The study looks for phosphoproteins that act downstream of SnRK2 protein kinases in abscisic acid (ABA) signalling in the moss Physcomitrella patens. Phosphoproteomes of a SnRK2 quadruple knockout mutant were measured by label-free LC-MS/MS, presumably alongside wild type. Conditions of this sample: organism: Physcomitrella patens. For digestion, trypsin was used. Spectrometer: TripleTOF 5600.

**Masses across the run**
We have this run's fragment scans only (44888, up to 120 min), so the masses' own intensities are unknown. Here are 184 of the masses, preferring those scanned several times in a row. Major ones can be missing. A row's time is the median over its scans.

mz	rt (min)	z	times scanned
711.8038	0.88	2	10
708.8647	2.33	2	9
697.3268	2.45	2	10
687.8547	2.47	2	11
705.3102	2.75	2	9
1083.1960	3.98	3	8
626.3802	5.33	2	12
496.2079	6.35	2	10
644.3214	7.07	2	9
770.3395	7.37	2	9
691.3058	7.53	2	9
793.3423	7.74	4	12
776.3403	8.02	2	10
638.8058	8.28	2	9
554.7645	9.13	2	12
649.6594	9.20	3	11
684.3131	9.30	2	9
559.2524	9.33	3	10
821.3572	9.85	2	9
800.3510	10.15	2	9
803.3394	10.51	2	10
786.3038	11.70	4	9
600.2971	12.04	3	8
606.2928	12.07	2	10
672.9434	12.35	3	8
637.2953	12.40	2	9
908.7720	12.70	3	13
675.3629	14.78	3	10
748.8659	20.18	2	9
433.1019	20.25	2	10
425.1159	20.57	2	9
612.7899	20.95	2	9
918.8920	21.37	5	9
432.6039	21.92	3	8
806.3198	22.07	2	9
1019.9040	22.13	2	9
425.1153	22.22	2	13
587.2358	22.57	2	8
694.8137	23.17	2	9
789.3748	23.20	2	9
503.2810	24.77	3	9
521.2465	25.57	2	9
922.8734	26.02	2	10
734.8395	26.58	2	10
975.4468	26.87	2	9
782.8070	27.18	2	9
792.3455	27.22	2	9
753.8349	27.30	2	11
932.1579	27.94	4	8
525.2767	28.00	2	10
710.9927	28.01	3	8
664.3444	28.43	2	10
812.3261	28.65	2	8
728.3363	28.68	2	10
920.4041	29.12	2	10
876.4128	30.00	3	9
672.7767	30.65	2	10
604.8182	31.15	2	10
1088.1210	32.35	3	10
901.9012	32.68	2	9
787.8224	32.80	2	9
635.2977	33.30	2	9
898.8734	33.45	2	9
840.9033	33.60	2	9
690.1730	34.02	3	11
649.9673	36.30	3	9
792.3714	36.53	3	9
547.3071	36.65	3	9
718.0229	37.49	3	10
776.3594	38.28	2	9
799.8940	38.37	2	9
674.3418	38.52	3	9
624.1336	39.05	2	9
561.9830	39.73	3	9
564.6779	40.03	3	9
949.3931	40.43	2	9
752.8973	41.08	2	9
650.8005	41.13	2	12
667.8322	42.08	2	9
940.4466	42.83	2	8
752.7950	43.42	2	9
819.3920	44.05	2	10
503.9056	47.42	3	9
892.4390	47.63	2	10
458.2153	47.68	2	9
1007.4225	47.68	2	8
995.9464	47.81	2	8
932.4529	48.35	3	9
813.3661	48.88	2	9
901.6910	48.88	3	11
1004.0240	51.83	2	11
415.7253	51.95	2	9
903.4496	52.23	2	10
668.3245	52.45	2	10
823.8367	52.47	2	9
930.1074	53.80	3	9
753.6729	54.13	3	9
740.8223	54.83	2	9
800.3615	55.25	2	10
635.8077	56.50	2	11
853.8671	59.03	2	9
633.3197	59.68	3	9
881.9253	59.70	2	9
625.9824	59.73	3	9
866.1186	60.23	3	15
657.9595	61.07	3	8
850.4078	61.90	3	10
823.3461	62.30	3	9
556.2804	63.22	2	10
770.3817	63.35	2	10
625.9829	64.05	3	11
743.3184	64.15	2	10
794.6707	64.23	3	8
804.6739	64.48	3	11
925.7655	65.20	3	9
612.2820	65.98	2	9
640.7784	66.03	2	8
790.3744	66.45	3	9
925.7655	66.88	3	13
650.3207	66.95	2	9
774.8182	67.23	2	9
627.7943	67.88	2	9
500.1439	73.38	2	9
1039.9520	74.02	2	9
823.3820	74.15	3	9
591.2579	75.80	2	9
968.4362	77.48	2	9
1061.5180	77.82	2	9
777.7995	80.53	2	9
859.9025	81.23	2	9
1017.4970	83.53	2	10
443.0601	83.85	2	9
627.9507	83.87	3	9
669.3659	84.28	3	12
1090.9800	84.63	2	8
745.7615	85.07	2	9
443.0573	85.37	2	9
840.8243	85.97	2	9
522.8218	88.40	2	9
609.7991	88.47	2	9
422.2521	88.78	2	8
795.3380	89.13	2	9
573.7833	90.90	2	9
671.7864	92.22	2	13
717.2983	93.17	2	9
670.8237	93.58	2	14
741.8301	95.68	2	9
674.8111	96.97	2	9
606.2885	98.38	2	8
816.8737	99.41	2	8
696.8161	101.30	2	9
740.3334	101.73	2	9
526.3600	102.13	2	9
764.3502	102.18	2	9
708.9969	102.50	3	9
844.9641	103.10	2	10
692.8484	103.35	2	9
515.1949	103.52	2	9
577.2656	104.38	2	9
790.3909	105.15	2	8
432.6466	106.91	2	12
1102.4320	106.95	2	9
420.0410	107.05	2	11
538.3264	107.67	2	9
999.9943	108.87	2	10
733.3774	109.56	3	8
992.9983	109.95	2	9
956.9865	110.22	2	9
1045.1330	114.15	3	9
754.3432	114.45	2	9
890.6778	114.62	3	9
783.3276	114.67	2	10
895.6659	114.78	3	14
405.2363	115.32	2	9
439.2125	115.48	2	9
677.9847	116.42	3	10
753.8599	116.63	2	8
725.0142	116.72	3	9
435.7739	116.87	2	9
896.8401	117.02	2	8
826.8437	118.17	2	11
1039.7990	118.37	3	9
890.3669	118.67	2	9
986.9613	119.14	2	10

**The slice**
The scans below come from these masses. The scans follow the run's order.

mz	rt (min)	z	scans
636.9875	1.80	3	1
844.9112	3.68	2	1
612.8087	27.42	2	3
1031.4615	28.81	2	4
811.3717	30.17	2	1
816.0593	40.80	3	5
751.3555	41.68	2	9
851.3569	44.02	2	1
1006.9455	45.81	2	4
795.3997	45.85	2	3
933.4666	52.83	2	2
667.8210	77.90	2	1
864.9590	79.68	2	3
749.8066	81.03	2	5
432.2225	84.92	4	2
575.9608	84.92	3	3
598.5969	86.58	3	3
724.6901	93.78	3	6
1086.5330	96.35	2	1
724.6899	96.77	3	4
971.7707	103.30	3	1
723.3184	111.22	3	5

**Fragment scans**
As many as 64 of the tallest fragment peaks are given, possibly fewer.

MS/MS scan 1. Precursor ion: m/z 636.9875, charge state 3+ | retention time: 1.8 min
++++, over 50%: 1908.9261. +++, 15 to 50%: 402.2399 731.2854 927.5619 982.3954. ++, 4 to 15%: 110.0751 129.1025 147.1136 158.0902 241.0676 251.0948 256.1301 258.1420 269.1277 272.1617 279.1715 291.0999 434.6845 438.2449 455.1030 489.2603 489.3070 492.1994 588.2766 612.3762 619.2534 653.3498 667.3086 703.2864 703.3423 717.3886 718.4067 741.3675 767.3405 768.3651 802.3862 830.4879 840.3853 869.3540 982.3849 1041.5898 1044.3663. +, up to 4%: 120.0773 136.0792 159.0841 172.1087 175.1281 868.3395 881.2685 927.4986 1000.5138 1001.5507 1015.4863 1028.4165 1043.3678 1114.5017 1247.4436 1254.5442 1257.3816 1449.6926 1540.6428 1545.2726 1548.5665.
Assignment: DSERNEHNPLGTVALEK
Probability: 90%
Marked peaks: 129.1025 y(1)-H2O; 147.1136 y(1); 258.1420 y(2)-H2O; 272.1617 internal LGT; 434.6845 b(7)++; 731.2854 b(6); 830.4879 y(8); 868.3395 b(7); 927.5619 y(9); 982.3954 b(8); 1041.5898 y(10); 1449.6926 b(13); 1908.9261 precursor

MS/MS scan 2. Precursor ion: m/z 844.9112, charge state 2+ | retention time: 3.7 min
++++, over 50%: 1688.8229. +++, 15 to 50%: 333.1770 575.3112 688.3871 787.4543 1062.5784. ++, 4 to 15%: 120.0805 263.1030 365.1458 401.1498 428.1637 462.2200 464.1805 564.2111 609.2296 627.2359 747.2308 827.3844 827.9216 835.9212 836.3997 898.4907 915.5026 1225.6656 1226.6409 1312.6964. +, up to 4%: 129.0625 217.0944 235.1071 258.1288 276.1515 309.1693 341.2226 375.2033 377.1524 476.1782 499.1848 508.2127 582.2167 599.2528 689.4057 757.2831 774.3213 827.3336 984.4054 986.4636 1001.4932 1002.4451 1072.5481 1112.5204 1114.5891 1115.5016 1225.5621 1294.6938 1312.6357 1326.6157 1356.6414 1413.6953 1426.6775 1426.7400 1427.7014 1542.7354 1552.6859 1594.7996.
Assignment: FDNSYFQVLLEGEK
Probability: 99%
Marked peaks: 120.0805 immonium F; 235.1071 a(2); 263.1030 b(2); 276.1515 y(2); 333.1770 y(3); 365.1458 internal NSY; 375.2033 internal FQV; 377.1524 b(3); 462.2200 y(4); 464.1805 b(4); 575.3112 y(5); 609.2296 b(5)-H2O; 627.2359 b(5); 688.3871 y(6); 757.2831 b(6)-NH3; 774.3213 b(6); 787.4543 y(7); 835.9212 precursor-H2O++; 836.3997 precursor-NH3++; 898.4907 y(8)-NH3; 915.5026 y(8); 984.4054 b(8)-NH3; 1062.5784 y(9); 1225.6656 y(10); 1312.6964 y(11); 1356.6414 b(11); 1413.6953 b(12); 1426.7400 y(12); 1542.7354 b(13); 1688.8229 precursor

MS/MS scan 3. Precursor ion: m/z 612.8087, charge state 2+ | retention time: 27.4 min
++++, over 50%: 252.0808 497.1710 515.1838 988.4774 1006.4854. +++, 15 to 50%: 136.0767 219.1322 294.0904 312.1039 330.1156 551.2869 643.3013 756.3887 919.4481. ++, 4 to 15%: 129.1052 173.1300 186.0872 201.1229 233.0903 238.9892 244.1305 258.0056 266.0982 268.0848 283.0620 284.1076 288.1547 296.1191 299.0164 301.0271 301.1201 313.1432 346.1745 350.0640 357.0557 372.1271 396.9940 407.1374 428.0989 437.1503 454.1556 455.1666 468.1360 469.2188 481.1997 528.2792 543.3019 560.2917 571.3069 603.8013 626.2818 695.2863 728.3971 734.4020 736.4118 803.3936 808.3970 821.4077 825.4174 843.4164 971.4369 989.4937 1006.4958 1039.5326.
Assignment: NADKVDIYSLS
Probability: 99%
Marked peaks: 136.0767 immonium Y; 186.0872 b(2); 201.1229 y(2)-H2O; 219.1322 y(2); 288.1547 y(3)-H2O; 301.1201 b(3); 528.2792 b(5); 551.2869 b(10)-H2O++; 560.2917 b(10)++; 603.8013 precursor-H2O++; 626.2818 b(6)-NH3; 643.3013 b(6); 728.3971 a(7); 756.3887 b(7); 919.4481 b(8); 988.4774 b(9)-H2O; 1006.4854 b(9); 1039.5326 y(9)

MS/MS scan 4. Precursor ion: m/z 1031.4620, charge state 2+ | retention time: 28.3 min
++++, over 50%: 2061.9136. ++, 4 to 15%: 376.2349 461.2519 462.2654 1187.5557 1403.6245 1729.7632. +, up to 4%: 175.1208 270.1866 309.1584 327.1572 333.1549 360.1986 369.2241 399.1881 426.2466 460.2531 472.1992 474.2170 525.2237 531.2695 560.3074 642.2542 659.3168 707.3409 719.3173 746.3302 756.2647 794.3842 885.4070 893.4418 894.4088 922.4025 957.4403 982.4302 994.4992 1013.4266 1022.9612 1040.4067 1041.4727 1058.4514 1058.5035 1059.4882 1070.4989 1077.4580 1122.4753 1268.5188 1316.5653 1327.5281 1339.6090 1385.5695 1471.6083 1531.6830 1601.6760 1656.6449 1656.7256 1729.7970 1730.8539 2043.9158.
Assignment: AFNPTQSEETYSM[+15.9949]VTANR
Probability: 99%
Marked peaks: 175.1208 y(1); 333.1549 b(3); 360.1986 y(3); 461.2519 y(4); 560.3074 y(5); 659.3168 b(6); 707.3409 y(6); 794.3842 y(7); 893.4418 y(8)-CH4SO; 922.4025 y(16)++; 957.4403 y(8); 994.4992 y(9)-CH4SO; 1022.9612 precursor-NH3++; 1041.4727 y(9)-NH3; 1058.5035 y(9); 1187.5557 y(10); 1268.5188 b(11); 1316.5653 y(11); 1339.6090 y(12)-CH4SO; 1403.6245 y(12); 1531.6830 y(13); 1601.6760 b(14); 1729.7632 y(15); 2061.9136 precursor

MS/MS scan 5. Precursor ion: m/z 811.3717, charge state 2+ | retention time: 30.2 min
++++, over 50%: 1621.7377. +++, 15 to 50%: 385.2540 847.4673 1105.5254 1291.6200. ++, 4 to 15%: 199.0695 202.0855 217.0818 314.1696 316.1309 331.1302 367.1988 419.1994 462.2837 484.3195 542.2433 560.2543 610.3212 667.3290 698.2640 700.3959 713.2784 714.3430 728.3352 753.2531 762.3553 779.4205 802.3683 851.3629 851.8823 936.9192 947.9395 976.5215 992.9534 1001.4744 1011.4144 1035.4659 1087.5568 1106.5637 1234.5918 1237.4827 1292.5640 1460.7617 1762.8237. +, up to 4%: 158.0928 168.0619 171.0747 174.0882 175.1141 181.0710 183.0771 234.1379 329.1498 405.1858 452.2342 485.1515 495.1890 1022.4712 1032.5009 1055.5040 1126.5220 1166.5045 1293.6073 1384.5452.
Assignment: NSEGEEEFSEVPIR
Probability: 99%
Marked peaks: 158.0928 y(1)-NH3; 174.0882 a(2); 202.0855 b(2); 331.1302 b(3); 385.2540 y(3); 484.3195 y(4); 700.3959 y(6); 802.3683 precursor-H2O++; 847.4673 y(7); 976.5215 y(8); 1087.5568 y(9)-H2O; 1234.5918 y(10); 1237.4827 b(11); 1291.6200 y(11); 1621.7377 precursor

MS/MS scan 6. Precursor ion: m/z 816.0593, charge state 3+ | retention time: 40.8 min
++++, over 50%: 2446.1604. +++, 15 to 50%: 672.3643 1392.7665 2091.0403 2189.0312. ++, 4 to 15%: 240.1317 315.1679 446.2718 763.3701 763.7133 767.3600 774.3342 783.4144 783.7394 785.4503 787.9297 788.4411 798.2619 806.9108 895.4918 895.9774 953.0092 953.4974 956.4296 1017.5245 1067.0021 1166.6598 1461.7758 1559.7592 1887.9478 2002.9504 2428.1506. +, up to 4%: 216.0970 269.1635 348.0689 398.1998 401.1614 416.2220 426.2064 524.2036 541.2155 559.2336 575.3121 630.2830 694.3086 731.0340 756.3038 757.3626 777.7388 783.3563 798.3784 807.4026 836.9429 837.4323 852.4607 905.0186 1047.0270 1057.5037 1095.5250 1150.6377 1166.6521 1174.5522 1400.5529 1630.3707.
Assignment: GTVGEDSQLS[+79.9663]PEPQRIPEITGR
Probability: 99%
Marked peaks: 216.0970 internal SQ; 240.1317 b(3)-H2O; 315.1679 b(4); 426.2064 b(5)-H2O; 446.2718 y(4); 541.2155 b(6)-H2O; 559.2336 b(6); 575.3121 y(5); 672.3643 y(6); 756.3038 b(8)-H2O; 763.3701 y(20)+++; 774.3342 b(8); 783.4144 precursor-H3PO4+++; 785.4503 y(7); 787.9297 y(14)-H3PO4++; 895.4918 y(16)-H3PO4++; 953.0092 y(17)-H3PO4++; 956.4296 b(10)-H3PO4; 1017.5245 y(18)-H3PO4++; 1057.5037 b(19)++; 1166.6598 y(10); 1392.7665 y(12); 1461.7758 y(13)-H3PO4; 1559.7592 y(13); 1887.9478 y(16); 2002.9504 y(17); 2091.0403 y(19)-H3PO4; 2189.0312 y(19); 2446.1604 precursor

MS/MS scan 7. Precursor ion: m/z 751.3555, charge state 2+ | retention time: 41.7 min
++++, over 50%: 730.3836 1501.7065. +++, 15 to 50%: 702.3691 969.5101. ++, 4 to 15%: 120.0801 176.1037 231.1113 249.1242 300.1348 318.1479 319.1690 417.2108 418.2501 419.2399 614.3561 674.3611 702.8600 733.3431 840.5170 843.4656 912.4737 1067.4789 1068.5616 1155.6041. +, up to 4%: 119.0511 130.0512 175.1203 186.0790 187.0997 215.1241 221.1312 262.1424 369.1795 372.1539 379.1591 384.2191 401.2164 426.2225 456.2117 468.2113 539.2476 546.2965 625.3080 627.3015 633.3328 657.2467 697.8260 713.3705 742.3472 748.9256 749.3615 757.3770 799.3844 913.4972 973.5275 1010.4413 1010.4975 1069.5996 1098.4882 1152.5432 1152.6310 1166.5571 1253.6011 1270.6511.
Assignment: FTSVGS[+79.9663]LPSGGLSGR
Probability: 99%
Marked peaks: 120.0801 immonium F; 175.1203 y(1); 221.1312 a(2); 231.1113 b(2)-H2O; 249.1242 b(2); 318.1479 b(3)-H2O; 319.1690 y(3); 417.2108 b(4)-H2O; 546.2965 y(6); 627.3015 y(13)++; 633.3328 y(7); 674.3611 b(7)-H3PO4; 702.3691 precursor-H3PO4++; 713.3705 y(8)-NH3; 730.3836 y(8); 742.3472 precursor-H2O++; 843.4656 y(9); 912.4737 y(10)-H3PO4; 969.5101 y(11)-H3PO4; 1067.4789 y(11); 1068.5616 y(12)-H3PO4; 1155.6041 y(13)-H3PO4; 1166.5571 y(12); 1253.6011 y(13); 1501.7065 precursor

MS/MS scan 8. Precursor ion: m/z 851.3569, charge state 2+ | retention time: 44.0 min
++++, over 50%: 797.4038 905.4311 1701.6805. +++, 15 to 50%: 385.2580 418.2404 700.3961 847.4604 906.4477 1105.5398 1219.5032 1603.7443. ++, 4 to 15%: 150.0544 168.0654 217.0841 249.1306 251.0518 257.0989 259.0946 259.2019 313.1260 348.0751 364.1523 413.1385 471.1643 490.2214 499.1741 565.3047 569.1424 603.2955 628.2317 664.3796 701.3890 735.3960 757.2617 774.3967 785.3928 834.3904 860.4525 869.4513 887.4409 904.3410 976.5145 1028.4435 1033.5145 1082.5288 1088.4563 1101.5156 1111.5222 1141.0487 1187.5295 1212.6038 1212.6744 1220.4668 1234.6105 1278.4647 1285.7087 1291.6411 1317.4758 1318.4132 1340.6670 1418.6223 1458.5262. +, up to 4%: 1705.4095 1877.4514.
Compared with scan 5, this peptide measures about 79.97 Da heavier. The peaks in common include that scan's y(3), y(6), y(7), y(8), y(10) and y(11). Shifted by that mass: scan 5's b(11) to 1317.4758.
Assignment: NS[+79.9663]EGEEEFSEVPIR
Probability: 99%
Marked peaks: 364.1523 internal EFS; 385.2580 y(3); 499.1741 b(5)-H3PO4; 628.2317 b(6)-H3PO4; 700.3961 y(6); 757.2617 b(7)-H3PO4; 847.4604 y(7); 904.3410 b(8)-H3PO4; 976.5145 y(8); 1105.5398 y(9); 1219.5032 b(11)-H3PO4; 1234.6105 y(10); 1291.6411 y(11); 1317.4758 b(11)

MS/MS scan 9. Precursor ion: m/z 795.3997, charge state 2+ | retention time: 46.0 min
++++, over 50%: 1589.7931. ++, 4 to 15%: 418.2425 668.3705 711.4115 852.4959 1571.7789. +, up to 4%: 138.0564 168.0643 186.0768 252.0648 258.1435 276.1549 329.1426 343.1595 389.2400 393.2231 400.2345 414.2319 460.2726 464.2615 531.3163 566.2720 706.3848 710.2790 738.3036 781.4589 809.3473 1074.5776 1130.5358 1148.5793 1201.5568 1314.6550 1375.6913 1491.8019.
Assignment: GPAT[+79.9663]PSIQNLAALEK
Probability: 50%
Also possible: GPATPS[+79.9663]IQNLAALEK [20%]; something unlisted [30%]
Marked peaks (best match): 258.1435 y(2)-H2O; 276.1549 y(2); 389.2400 y(3); 460.2726 y(4); 531.3163 y(5); 1130.5358 b(11); 1201.5568 b(12); 1314.6550 b(13); 1589.7931 precursor

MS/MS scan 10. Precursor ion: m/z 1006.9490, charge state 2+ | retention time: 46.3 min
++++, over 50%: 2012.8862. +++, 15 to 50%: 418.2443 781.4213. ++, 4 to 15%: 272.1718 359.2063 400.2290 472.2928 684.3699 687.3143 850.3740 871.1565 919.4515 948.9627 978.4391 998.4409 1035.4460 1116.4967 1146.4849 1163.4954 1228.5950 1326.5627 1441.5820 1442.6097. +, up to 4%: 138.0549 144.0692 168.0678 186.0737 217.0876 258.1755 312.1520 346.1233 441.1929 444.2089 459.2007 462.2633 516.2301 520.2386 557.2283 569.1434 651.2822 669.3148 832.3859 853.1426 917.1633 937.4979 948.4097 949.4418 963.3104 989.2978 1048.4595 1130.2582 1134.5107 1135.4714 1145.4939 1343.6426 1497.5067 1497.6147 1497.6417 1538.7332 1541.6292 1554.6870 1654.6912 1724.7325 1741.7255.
Assignment: LSEELDYQSS[+79.9663]PPDLSPR
Probability: 98%
Marked peaks: 272.1718 y(2); 312.1520 b(3)-H2O; 346.1233 internal SEE; 359.2063 y(3); 441.1929 b(4)-H2O; 459.2007 b(4); 472.2928 y(4); 520.2386 internal LDYQ; 669.3148 b(6)-H2O; 684.3699 y(6); 687.3143 b(6); 781.4213 y(7); 832.3859 b(7)-H2O; 850.3740 b(7); 948.4097 y(8); 978.4391 b(8); 998.4409 precursor-NH3++; 1035.4460 y(9); 1048.4595 b(9)-NH3; 1134.5107 b(10)-H3PO4; 1145.4939 y(10)-H2O; 1146.4849 y(10)-NH3; 1163.4954 y(10); 1228.5950 y(11)-H3PO4; 1326.5627 y(11); 1343.6426 y(12)-H3PO4; 1441.5820 y(12); 1541.6292 b(13); 1554.6870 y(13); 1654.6912 b(14); 1741.7255 b(15); 2012.8862 precursor

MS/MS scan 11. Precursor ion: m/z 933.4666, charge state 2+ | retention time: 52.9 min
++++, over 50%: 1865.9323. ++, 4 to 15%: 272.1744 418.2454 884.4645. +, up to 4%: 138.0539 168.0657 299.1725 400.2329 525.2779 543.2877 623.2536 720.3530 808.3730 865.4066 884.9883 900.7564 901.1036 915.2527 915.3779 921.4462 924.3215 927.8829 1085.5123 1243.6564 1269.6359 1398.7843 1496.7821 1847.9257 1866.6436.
Assignment: VQAAGGLGSFLGGKPSS[+79.9663]PR
Probability: 80%
Also possible: VQAAGGLGSFLGGKPS[+79.9663]SPR [10%]
Marked peaks (best match): 272.1744 y(2); 299.1725 b(3); 525.2779 y(5)-H3PO4; 623.2536 y(5); 720.3530 y(14)++; 808.3730 y(7); 865.4066 y(8); 884.4645 precursor-H3PO4++; 1243.6564 b(14); 1496.7821 b(17)-H3PO4; 1865.9323 precursor

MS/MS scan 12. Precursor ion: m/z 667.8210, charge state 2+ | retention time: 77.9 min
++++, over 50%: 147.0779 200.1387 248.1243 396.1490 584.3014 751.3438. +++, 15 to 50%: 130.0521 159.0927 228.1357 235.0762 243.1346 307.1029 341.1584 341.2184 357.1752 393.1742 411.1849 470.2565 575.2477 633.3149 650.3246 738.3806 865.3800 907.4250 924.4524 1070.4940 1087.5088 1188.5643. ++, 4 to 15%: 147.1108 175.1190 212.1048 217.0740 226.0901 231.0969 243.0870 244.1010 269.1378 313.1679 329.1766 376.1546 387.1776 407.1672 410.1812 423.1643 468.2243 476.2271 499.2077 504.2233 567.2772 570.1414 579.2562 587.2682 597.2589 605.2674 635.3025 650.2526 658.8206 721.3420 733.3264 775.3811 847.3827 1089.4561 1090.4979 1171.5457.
Assignment: NILENPGWYTQ
Probability: 99%
Marked peaks: 130.0521 y(1)-NH3; 147.0779 y(1); 159.0927 immonium W; 200.1387 a(2); 228.1357 b(2); 231.0969 y(2)-NH3; 243.1346 internal LE; 248.1243 y(2); 341.1584 internal PGW; 341.2184 b(3); 357.1752 internal LEN; 393.1742 y(3)-H2O; 407.1672 internal GWY; 411.1849 y(3); 470.2565 b(4); 504.2233 internal PGWY; 567.2772 b(5)-NH3; 579.2562 y(4)-H2O; 584.3014 b(5); 597.2589 y(4); 605.2674 internal PGWYT; 658.8206 precursor-H2O++; 721.3420 b(7)-NH3; 733.3264 y(6)-H2O; 738.3806 b(7); 751.3438 y(6); 847.3827 y(7)-H2O; 865.3800 y(7); 907.4250 b(8)-NH3; 924.4524 b(8); 1070.4940 b(9)-NH3; 1087.5088 b(9); 1090.4979 y(9)-NH3; 1171.5457 b(10)-NH3; 1188.5643 b(10)

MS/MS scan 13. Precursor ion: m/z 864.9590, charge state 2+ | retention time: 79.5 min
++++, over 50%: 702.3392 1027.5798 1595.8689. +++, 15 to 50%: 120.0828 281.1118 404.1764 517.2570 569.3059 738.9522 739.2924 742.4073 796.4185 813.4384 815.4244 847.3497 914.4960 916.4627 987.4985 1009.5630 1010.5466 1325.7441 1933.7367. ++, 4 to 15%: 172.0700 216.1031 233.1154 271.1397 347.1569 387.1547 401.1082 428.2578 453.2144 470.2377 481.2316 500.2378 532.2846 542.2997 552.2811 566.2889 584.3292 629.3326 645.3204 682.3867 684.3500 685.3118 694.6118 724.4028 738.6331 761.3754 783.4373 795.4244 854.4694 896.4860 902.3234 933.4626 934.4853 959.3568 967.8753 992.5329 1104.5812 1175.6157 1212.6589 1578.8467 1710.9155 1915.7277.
Assignment: LVSQNSLATIGQIGNVD
Probability: 99%
Marked peaks: 172.0700 internal GN; 233.1154 y(2); 271.1397 internal GNV; 347.1569 y(3); 387.1547 y(4)-NH3; 404.1764 y(4); 428.2578 b(4); 500.2378 y(5)-NH3; 517.2570 y(5); 542.2997 b(5); 629.3326 b(6); 645.3204 y(6); 685.3118 y(7)-NH3; 702.3392 y(7); 724.4028 b(7)-H2O; 742.4073 b(7); 795.4244 b(8)-H2O; 796.4185 b(8)-NH3; 813.4384 b(8); 815.4244 y(8); 896.4860 b(9)-H2O; 914.4960 b(9); 916.4627 y(9); 987.4985 y(10); 1009.5630 b(10)-H2O; 1010.5466 b(10)-NH3; 1027.5798 b(10); 1212.6589 b(12); 1325.7441 b(13); 1578.8467 b(16)-NH3; 1595.8689 b(16)

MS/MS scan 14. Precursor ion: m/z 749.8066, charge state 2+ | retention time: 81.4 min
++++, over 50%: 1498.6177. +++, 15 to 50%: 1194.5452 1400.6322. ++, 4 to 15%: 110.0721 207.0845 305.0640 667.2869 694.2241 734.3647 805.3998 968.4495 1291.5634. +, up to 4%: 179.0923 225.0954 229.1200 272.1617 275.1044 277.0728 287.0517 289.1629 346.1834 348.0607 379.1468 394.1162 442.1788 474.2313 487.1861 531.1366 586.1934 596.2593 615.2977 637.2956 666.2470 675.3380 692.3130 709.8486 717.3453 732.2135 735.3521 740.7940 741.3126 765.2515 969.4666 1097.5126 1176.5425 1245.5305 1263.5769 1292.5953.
Assignment: HS[+79.9663]PEYAPYQGGGR
Probability: 99%
Marked peaks: 110.0721 immonium H; 207.0845 b(2)-H3PO4; 277.0728 a(2); 287.0517 b(2)-H2O; 289.1629 y(3); 305.0640 b(2); 346.1834 y(4); 637.2956 y(6); 667.2869 b(6)-H3PO4; 694.2241 b(5); 717.3453 y(7)-NH3; 734.3647 y(7); 740.7940 precursor-H2O++; 765.2515 b(6); 805.3998 y(8); 968.4495 y(9); 1097.5126 y(10); 1176.5425 y(11)-H2O; 1194.5452 y(11); 1263.5769 y(12)-H3PO4; 1498.6177 precursor

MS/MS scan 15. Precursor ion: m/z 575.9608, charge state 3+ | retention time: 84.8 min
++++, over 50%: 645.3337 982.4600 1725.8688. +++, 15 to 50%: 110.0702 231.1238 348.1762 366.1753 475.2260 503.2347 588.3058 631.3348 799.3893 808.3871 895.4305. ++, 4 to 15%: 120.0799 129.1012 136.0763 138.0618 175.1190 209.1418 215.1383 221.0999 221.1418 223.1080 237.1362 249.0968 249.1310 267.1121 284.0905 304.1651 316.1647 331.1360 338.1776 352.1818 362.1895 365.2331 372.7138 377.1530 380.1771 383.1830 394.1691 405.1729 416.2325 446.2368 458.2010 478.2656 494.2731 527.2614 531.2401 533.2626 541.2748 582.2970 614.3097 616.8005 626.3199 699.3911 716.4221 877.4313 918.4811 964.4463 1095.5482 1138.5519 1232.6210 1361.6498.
Assignment: KHVEHISSYGLGNER
Probability: 99%
Marked peaks: 110.0702 immonium H; 136.0763 immonium Y; 175.1190 y(1); 209.1418 internal HV-CO; 237.1362 internal HV; 249.1310 b(2)-NH3; 304.1651 y(2); 316.1647 b(5)++; 365.2331 b(3); 366.1753 internal HVE; 372.7138 b(6)++; 416.2325 b(7)++; 458.2010 y(4)-NH3; 475.2260 y(4); 494.2731 b(4); 503.2347 internal HVEH; 533.2626 y(14)+++; 541.2748 b(9)++; 588.3058 y(5); 614.3097 b(5)-NH3; 616.8005 y(11)++; 626.3199 b(11)++; 631.3348 b(5); 645.3337 y(6); 799.3893 y(14)++; 808.3871 y(7); 877.4313 y(8)-H2O; 895.4305 y(8); 918.4811 b(8); 964.4463 y(9)-H2O; 982.4600 y(9); 1095.5482 y(10); 1138.5519 b(10); 1232.6210 y(11); 1361.6498 y(12); 1725.8688 precursor

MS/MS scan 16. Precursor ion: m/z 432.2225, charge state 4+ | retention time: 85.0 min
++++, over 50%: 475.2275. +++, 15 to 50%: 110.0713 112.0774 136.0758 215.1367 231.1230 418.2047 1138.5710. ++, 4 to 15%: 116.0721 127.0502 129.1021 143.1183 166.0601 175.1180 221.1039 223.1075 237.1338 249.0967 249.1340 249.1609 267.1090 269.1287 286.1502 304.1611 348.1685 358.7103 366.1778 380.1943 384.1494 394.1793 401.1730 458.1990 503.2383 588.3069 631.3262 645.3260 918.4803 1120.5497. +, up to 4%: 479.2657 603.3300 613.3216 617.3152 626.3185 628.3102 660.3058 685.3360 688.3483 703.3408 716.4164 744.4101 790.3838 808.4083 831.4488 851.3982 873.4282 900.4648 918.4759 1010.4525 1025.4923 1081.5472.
Same neutral mass as scan 15, in a different charge state and at about the same time. The peaks in common include scan 15's b(8), b(10), b(11)++, y(1), y(2), y(4), y(5) and y(6).
Assignment: KHVEHISSYGLGNER
Probability: 99%
Marked peaks: 110.0713 immonium H; 136.0758 immonium Y; 175.1180 y(1); 237.1338 internal HV; 249.0967 internal EH-H2O; 249.1340 b(2)-NH3; 267.1090 internal EH; 286.1502 y(2)-H2O; 304.1611 y(2); 348.1685 internal HVE-H2O; 366.1778 internal HVE; 380.1943 b(10)+++; 401.1730 y(3)-NH3; 418.2047 y(3); 458.1990 y(4)-NH3; 475.2275 y(4); 503.2383 internal HVEH; 588.3069 y(5); 613.3216 b(5)-H2O; 617.3152 b(11)-H2O++; 626.3185 b(11)++; 628.3102 y(6)-NH3; 631.3262 b(5); 645.3260 y(6); 703.3408 b(13)-NH3++; 716.4164 a(6); 744.4101 b(6); 790.3838 y(7)-H2O; 808.4083 y(7); 831.4488 b(7); 900.4648 b(8)-H2O; 918.4803 b(8); 1081.5472 b(9); 1120.5497 b(10)-H2O; 1138.5710 b(10)

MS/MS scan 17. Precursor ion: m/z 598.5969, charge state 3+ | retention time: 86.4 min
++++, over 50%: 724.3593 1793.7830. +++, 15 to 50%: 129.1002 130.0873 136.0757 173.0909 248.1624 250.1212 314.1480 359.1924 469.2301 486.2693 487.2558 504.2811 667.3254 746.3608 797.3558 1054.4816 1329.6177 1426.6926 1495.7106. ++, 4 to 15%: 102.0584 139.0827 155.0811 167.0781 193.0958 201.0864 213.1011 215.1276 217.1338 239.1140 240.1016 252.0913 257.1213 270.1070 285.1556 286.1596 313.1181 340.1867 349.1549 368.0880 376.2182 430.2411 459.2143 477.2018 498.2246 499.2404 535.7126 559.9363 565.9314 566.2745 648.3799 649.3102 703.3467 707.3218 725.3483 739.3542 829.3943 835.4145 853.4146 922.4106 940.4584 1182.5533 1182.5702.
Assignment: AES[+79.9663]PFKGGSEGYQQTK
Probability: 99%
Marked peaks: 130.0873 y(1)-NH3; 136.0757 immonium Y; 173.0909 a(2); 201.0864 b(2); 248.1624 y(2); 270.1070 b(3)-H3PO4; 359.1924 y(3)-NH3; 368.0880 b(3); 376.2182 y(3); 486.2693 y(4)-H2O; 487.2558 y(4)-NH3; 499.2404 y(9)++; 504.2811 y(4); 535.7126 b(10)++; 565.9314 precursor-H3PO4+++; 707.3218 y(6)-NH3; 724.3593 y(6); 797.3558 y(14)++; 853.4146 y(7); 922.4106 y(8)-H2O; 1054.4816 y(10); 1182.5702 y(11); 1329.6177 y(12); 1426.6926 y(13); 1495.7106 y(14)-H3PO4; 1793.7830 precursor

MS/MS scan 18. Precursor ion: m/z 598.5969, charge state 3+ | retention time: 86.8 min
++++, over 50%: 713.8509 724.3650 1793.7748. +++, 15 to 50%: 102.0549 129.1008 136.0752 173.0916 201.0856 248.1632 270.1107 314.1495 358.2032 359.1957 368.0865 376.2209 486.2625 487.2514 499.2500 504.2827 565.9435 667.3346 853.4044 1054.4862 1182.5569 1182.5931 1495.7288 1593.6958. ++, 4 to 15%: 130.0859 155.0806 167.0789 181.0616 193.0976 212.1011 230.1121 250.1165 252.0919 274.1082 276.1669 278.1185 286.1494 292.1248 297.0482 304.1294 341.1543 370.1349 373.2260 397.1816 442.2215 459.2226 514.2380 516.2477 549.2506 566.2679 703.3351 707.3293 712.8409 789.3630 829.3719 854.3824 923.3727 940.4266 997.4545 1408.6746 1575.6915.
Same precursor as scan 17 and at about the same time. The peaks in common include scan 17's b(3), y(2), y(3), y(4), y(6), y(7), y(10) and y(11).
Assignment: AES[+79.9663]PFKGGSEGYQQTK
Probability: 99%
Marked peaks: 102.0549 immonium E; 129.1008 y(1)-H2O; 130.0859 y(1)-NH3; 136.0752 immonium Y; 173.0916 a(2); 201.0856 b(2); 212.1011 internal QT-H2O; 230.1121 internal QT; 248.1632 y(2); 270.1107 b(3)-H3PO4; 297.0482 internal ES[+79.9663]; 358.2032 y(3)-H2O; 359.1957 y(3)-NH3; 368.0865 b(3); 373.2260 internal PFK; 376.2209 y(3); 486.2625 y(4)-H2O; 487.2514 y(4)-NH3; 504.2827 y(4); 514.2380 b(5)-H3PO4; 565.9435 precursor-H3PO4+++; 667.3346 y(5); 707.3293 y(6)-NH3; 713.8509 y(13)++; 724.3650 y(6); 853.4044 y(7); 923.3727 b(9)-H2O; 940.4266 y(8); 997.4545 y(9); 1054.4862 y(10); 1182.5569 y(11); 1408.6746 y(13)-H2O; 1495.7288 y(14)-H3PO4; 1575.6915 y(14)-H2O; 1593.6958 y(14); 1793.7748 precursor

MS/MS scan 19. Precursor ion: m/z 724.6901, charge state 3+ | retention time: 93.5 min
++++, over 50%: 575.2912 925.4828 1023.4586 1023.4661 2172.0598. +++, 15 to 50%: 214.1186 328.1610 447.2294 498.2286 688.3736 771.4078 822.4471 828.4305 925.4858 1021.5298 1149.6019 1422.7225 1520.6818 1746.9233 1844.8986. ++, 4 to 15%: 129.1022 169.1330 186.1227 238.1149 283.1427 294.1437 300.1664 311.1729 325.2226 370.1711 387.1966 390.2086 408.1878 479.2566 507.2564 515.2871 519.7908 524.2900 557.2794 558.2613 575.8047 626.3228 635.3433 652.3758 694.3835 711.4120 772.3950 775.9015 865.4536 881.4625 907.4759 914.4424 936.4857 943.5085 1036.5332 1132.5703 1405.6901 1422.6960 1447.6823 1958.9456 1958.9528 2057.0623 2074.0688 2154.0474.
Assignment: GGVNPVKPGTNQPGT[+79.9663]LQGGGTR
Probability: 99%
Marked peaks: 186.1227 a(3); 214.1186 b(3); 300.1664 a(4); 311.1729 internal VNP; 325.2226 internal PVK; 328.1610 b(4); 370.1711 internal PGTN; 390.2086 y(4); 408.1878 b(5)-NH3; 447.2294 y(5); 498.2286 internal PGTNQ; 507.2564 b(6)-NH3; 557.2794 y(6)-H2O; 558.2613 y(6)-NH3; 575.2912 y(6); 635.3433 b(7)-NH3; 652.3758 b(7); 688.3736 y(7); 771.4078 y(8)-H3PO4; 775.9015 y(16)-H3PO4++; 828.4305 y(9)-H3PO4; 914.4424 y(18)-NH3++; 925.4858 y(10)-H3PO4; 1021.5298 b(11); 1023.4586 y(10); 1132.5703 b(12)-NH3; 1149.6019 b(12); 1422.6960 y(15)-H3PO4; 1520.6818 y(15); 1746.9233 y(18)-H3PO4; 1844.8986 y(18); 1958.9456 y(19); 2172.0598 precursor

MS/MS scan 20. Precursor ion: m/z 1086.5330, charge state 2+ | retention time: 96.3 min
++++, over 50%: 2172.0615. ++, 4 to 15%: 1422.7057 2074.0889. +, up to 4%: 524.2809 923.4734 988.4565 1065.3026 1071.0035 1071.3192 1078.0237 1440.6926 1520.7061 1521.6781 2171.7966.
Assignment: GGVNPVKPGTNQPGT[+79.9663]LQGGGTR
Probability: 25%
Also possible: GGVNPVKPGTNQPGTLQGGGT[+79.9663]R [20%]; GGVNPVKPGT[+79.9663]NQPGTLQGGGTR [10%]; something unlisted [45%]
Marked peaks (best match): 524.2809 b(6); 1078.0237 precursor-NH3++; 1422.7057 y(15)-H3PO4; 1520.7061 y(15); 2172.0615 precursor

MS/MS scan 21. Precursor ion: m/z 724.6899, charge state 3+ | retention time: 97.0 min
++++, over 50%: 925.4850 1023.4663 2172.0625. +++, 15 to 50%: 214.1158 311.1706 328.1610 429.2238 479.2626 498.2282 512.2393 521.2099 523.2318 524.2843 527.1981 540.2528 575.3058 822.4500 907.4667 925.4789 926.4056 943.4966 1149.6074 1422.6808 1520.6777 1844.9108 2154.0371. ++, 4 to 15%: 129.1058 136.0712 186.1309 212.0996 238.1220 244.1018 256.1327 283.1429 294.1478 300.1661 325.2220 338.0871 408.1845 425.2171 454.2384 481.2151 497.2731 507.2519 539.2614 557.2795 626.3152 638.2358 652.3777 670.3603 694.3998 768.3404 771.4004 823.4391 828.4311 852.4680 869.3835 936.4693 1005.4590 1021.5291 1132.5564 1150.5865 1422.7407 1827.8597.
Same precursor as scan 19, but 4 min later. A modification may sit on another residue here, which would move the fragments between the two sites. Shared peaks include scan 19's b(3), b(4), b(7), b(11), b(12), y(10), y(15) and y(18).
Assignment: GGVNPVKPGTNQPGTLQGGGT[+79.9663]R
Probability: 99%
Marked peaks: 214.1158 b(3); 283.1429 internal QPG; 300.1661 a(4); 311.1706 internal VNP; 325.2220 internal PVK; 328.1610 b(4); 408.1845 b(5)-NH3; 425.2171 b(5); 429.2238 y(5)-H3PO4; 497.2731 internal PGTLQ; 498.2282 internal PGTNQ; 507.2519 b(6)-NH3; 512.2393 y(10)++; 524.2843 b(6); 527.1981 y(5); 557.2795 y(6)-H3PO4; 575.3058 b(12)++; 638.2358 y(6)-NH3; 652.3777 b(7); 670.3603 y(7)-H3PO4; 768.3404 y(7); 771.4004 y(8)-H3PO4; 823.4391 b(17)++; 828.4311 y(9)-H3PO4; 869.3835 y(8); 925.4850 y(10)-H3PO4; 926.4056 y(9); 1005.4590 y(10)-H2O; 1021.5291 b(11); 1023.4663 y(10); 1132.5564 b(12)-NH3; 1149.6074 b(12); 1422.6808 y(15)-H3PO4; 1520.6777 y(15); 1827.8597 y(18)-NH3; 1844.9108 y(18); 2172.0625 precursor

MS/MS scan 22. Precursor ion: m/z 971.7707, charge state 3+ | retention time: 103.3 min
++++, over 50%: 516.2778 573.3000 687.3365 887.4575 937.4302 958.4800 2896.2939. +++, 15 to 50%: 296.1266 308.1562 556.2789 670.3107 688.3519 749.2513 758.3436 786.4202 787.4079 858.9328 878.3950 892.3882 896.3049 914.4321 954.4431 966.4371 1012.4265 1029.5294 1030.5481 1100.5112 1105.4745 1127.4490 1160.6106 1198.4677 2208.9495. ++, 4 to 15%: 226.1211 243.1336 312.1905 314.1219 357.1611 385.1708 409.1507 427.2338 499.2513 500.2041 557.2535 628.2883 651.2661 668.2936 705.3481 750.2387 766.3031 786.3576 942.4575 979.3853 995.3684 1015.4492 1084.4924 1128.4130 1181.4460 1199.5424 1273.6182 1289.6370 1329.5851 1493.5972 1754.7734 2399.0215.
Assignment: QIS[+79.9663]NNEFVDAPTDLEMAATVNGPTNGK
Probability: 99%
Marked peaks: 243.1336 internal LE; 385.1708 internal DAPT; 409.1507 b(3); 499.2513 y(5)-NH3; 516.2778 y(5); 556.2789 y(6)-NH3; 573.3000 y(6); 668.2936 b(6)-H3PO4; 670.3107 y(7)-NH3; 687.3365 y(7); 749.2513 b(6)-NH3; 786.4202 y(8); 887.4575 y(9); 896.3049 b(7)-NH3; 914.4321 b(8)-H3PO4; 942.4575 y(19)-H2O++; 958.4800 y(10); 995.3684 b(8)-NH3; 1012.4265 b(8); 1029.5294 y(11); 1100.5112 b(10)-H3PO4; 1127.4490 b(9); 1181.4460 b(10)-NH3; 1198.4677 b(10); 1289.6370 y(13); 1493.5972 b(13)-H2O; 2208.9495 b(20)-H2O

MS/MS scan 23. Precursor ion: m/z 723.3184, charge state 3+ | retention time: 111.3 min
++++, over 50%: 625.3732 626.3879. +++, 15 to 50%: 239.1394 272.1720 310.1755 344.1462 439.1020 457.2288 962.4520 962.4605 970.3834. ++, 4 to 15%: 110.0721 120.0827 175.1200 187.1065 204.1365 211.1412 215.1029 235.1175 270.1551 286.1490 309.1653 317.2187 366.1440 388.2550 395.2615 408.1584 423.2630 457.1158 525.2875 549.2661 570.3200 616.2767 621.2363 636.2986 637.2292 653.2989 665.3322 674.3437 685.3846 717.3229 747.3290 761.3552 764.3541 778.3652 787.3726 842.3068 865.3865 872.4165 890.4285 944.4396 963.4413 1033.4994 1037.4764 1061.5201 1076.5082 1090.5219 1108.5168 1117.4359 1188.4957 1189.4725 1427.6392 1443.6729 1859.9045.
Assignment: EGS[+79.9663]QLHQQFAPTQSSTADR
Probability: 99%
Marked peaks: 110.0721 immonium H; 120.0827 immonium F; 175.1200 y(1); 549.2661 y(5); 636.2986 y(6); 717.3229 precursor-H2O+++; 747.3290 y(7)-NH3; 761.3552 b(14)-H3PO4++; 764.3541 y(7); 778.3652 y(14)-H2O++; 787.3726 y(14)++; 890.4285 b(8)-H3PO4; 944.4396 y(9)-H2O; 962.4520 y(9); 970.3834 b(8)-H2O; 1033.4994 y(10); 1037.4764 b(9)-H3PO4; 1108.5168 b(10)-H3PO4; 1117.4359 b(9)-H2O; 1188.4957 b(10)-H2O; 1189.4725 b(10)-NH3

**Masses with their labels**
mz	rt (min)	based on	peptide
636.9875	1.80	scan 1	DSERNEHNPLGTVALEK
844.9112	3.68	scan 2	FDNSYFQVLLEGEK
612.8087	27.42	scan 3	NADKVDIYSLS
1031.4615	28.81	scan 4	AFNPTQSEETYSM[+15.9949]VTANR
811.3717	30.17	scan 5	NSEGEEEFSEVPIR
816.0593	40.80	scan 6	GTVGEDSQLS[+79.9663]PEPQRIPEITGR
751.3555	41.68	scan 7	FTSVGS[+79.9663]LPSGGLSGR
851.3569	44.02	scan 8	NS[+79.9663]EGEEEFSEVPIR
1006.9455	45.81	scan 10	LSEELDYQSS[+79.9663]PPDLSPR
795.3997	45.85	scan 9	GPAT[+79.9663]PSIQNLAALEK (only a guess)
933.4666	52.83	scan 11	VQAAGGLGSFLGGKPSS[+79.9663]PR (site uncertain)
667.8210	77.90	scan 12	NILENPGWYTQ
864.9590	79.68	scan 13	LVSQNSLATIGQIGNVD
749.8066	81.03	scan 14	HS[+79.9663]PEYAPYQGGGR
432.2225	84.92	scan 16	KHVEHISSYGLGNER
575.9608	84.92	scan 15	KHVEHISSYGLGNER
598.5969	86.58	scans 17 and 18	AES[+79.9663]PFKGGSEGYQQTK
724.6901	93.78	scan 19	GGVNPVKPGTNQPGT[+79.9663]LQGGGTR
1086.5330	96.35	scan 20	GGVNPVKPGTNQPGT[+79.9663]LQGGGTR (only a guess)
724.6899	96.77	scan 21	GGVNPVKPGTNQPGTLQGGGT[+79.9663]R
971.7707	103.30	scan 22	QIS[+79.9663]NNEFVDAPTDLEMAATVNGPTNGK
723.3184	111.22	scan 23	EGS[+79.9663]QLHQQFAPTQSSTADR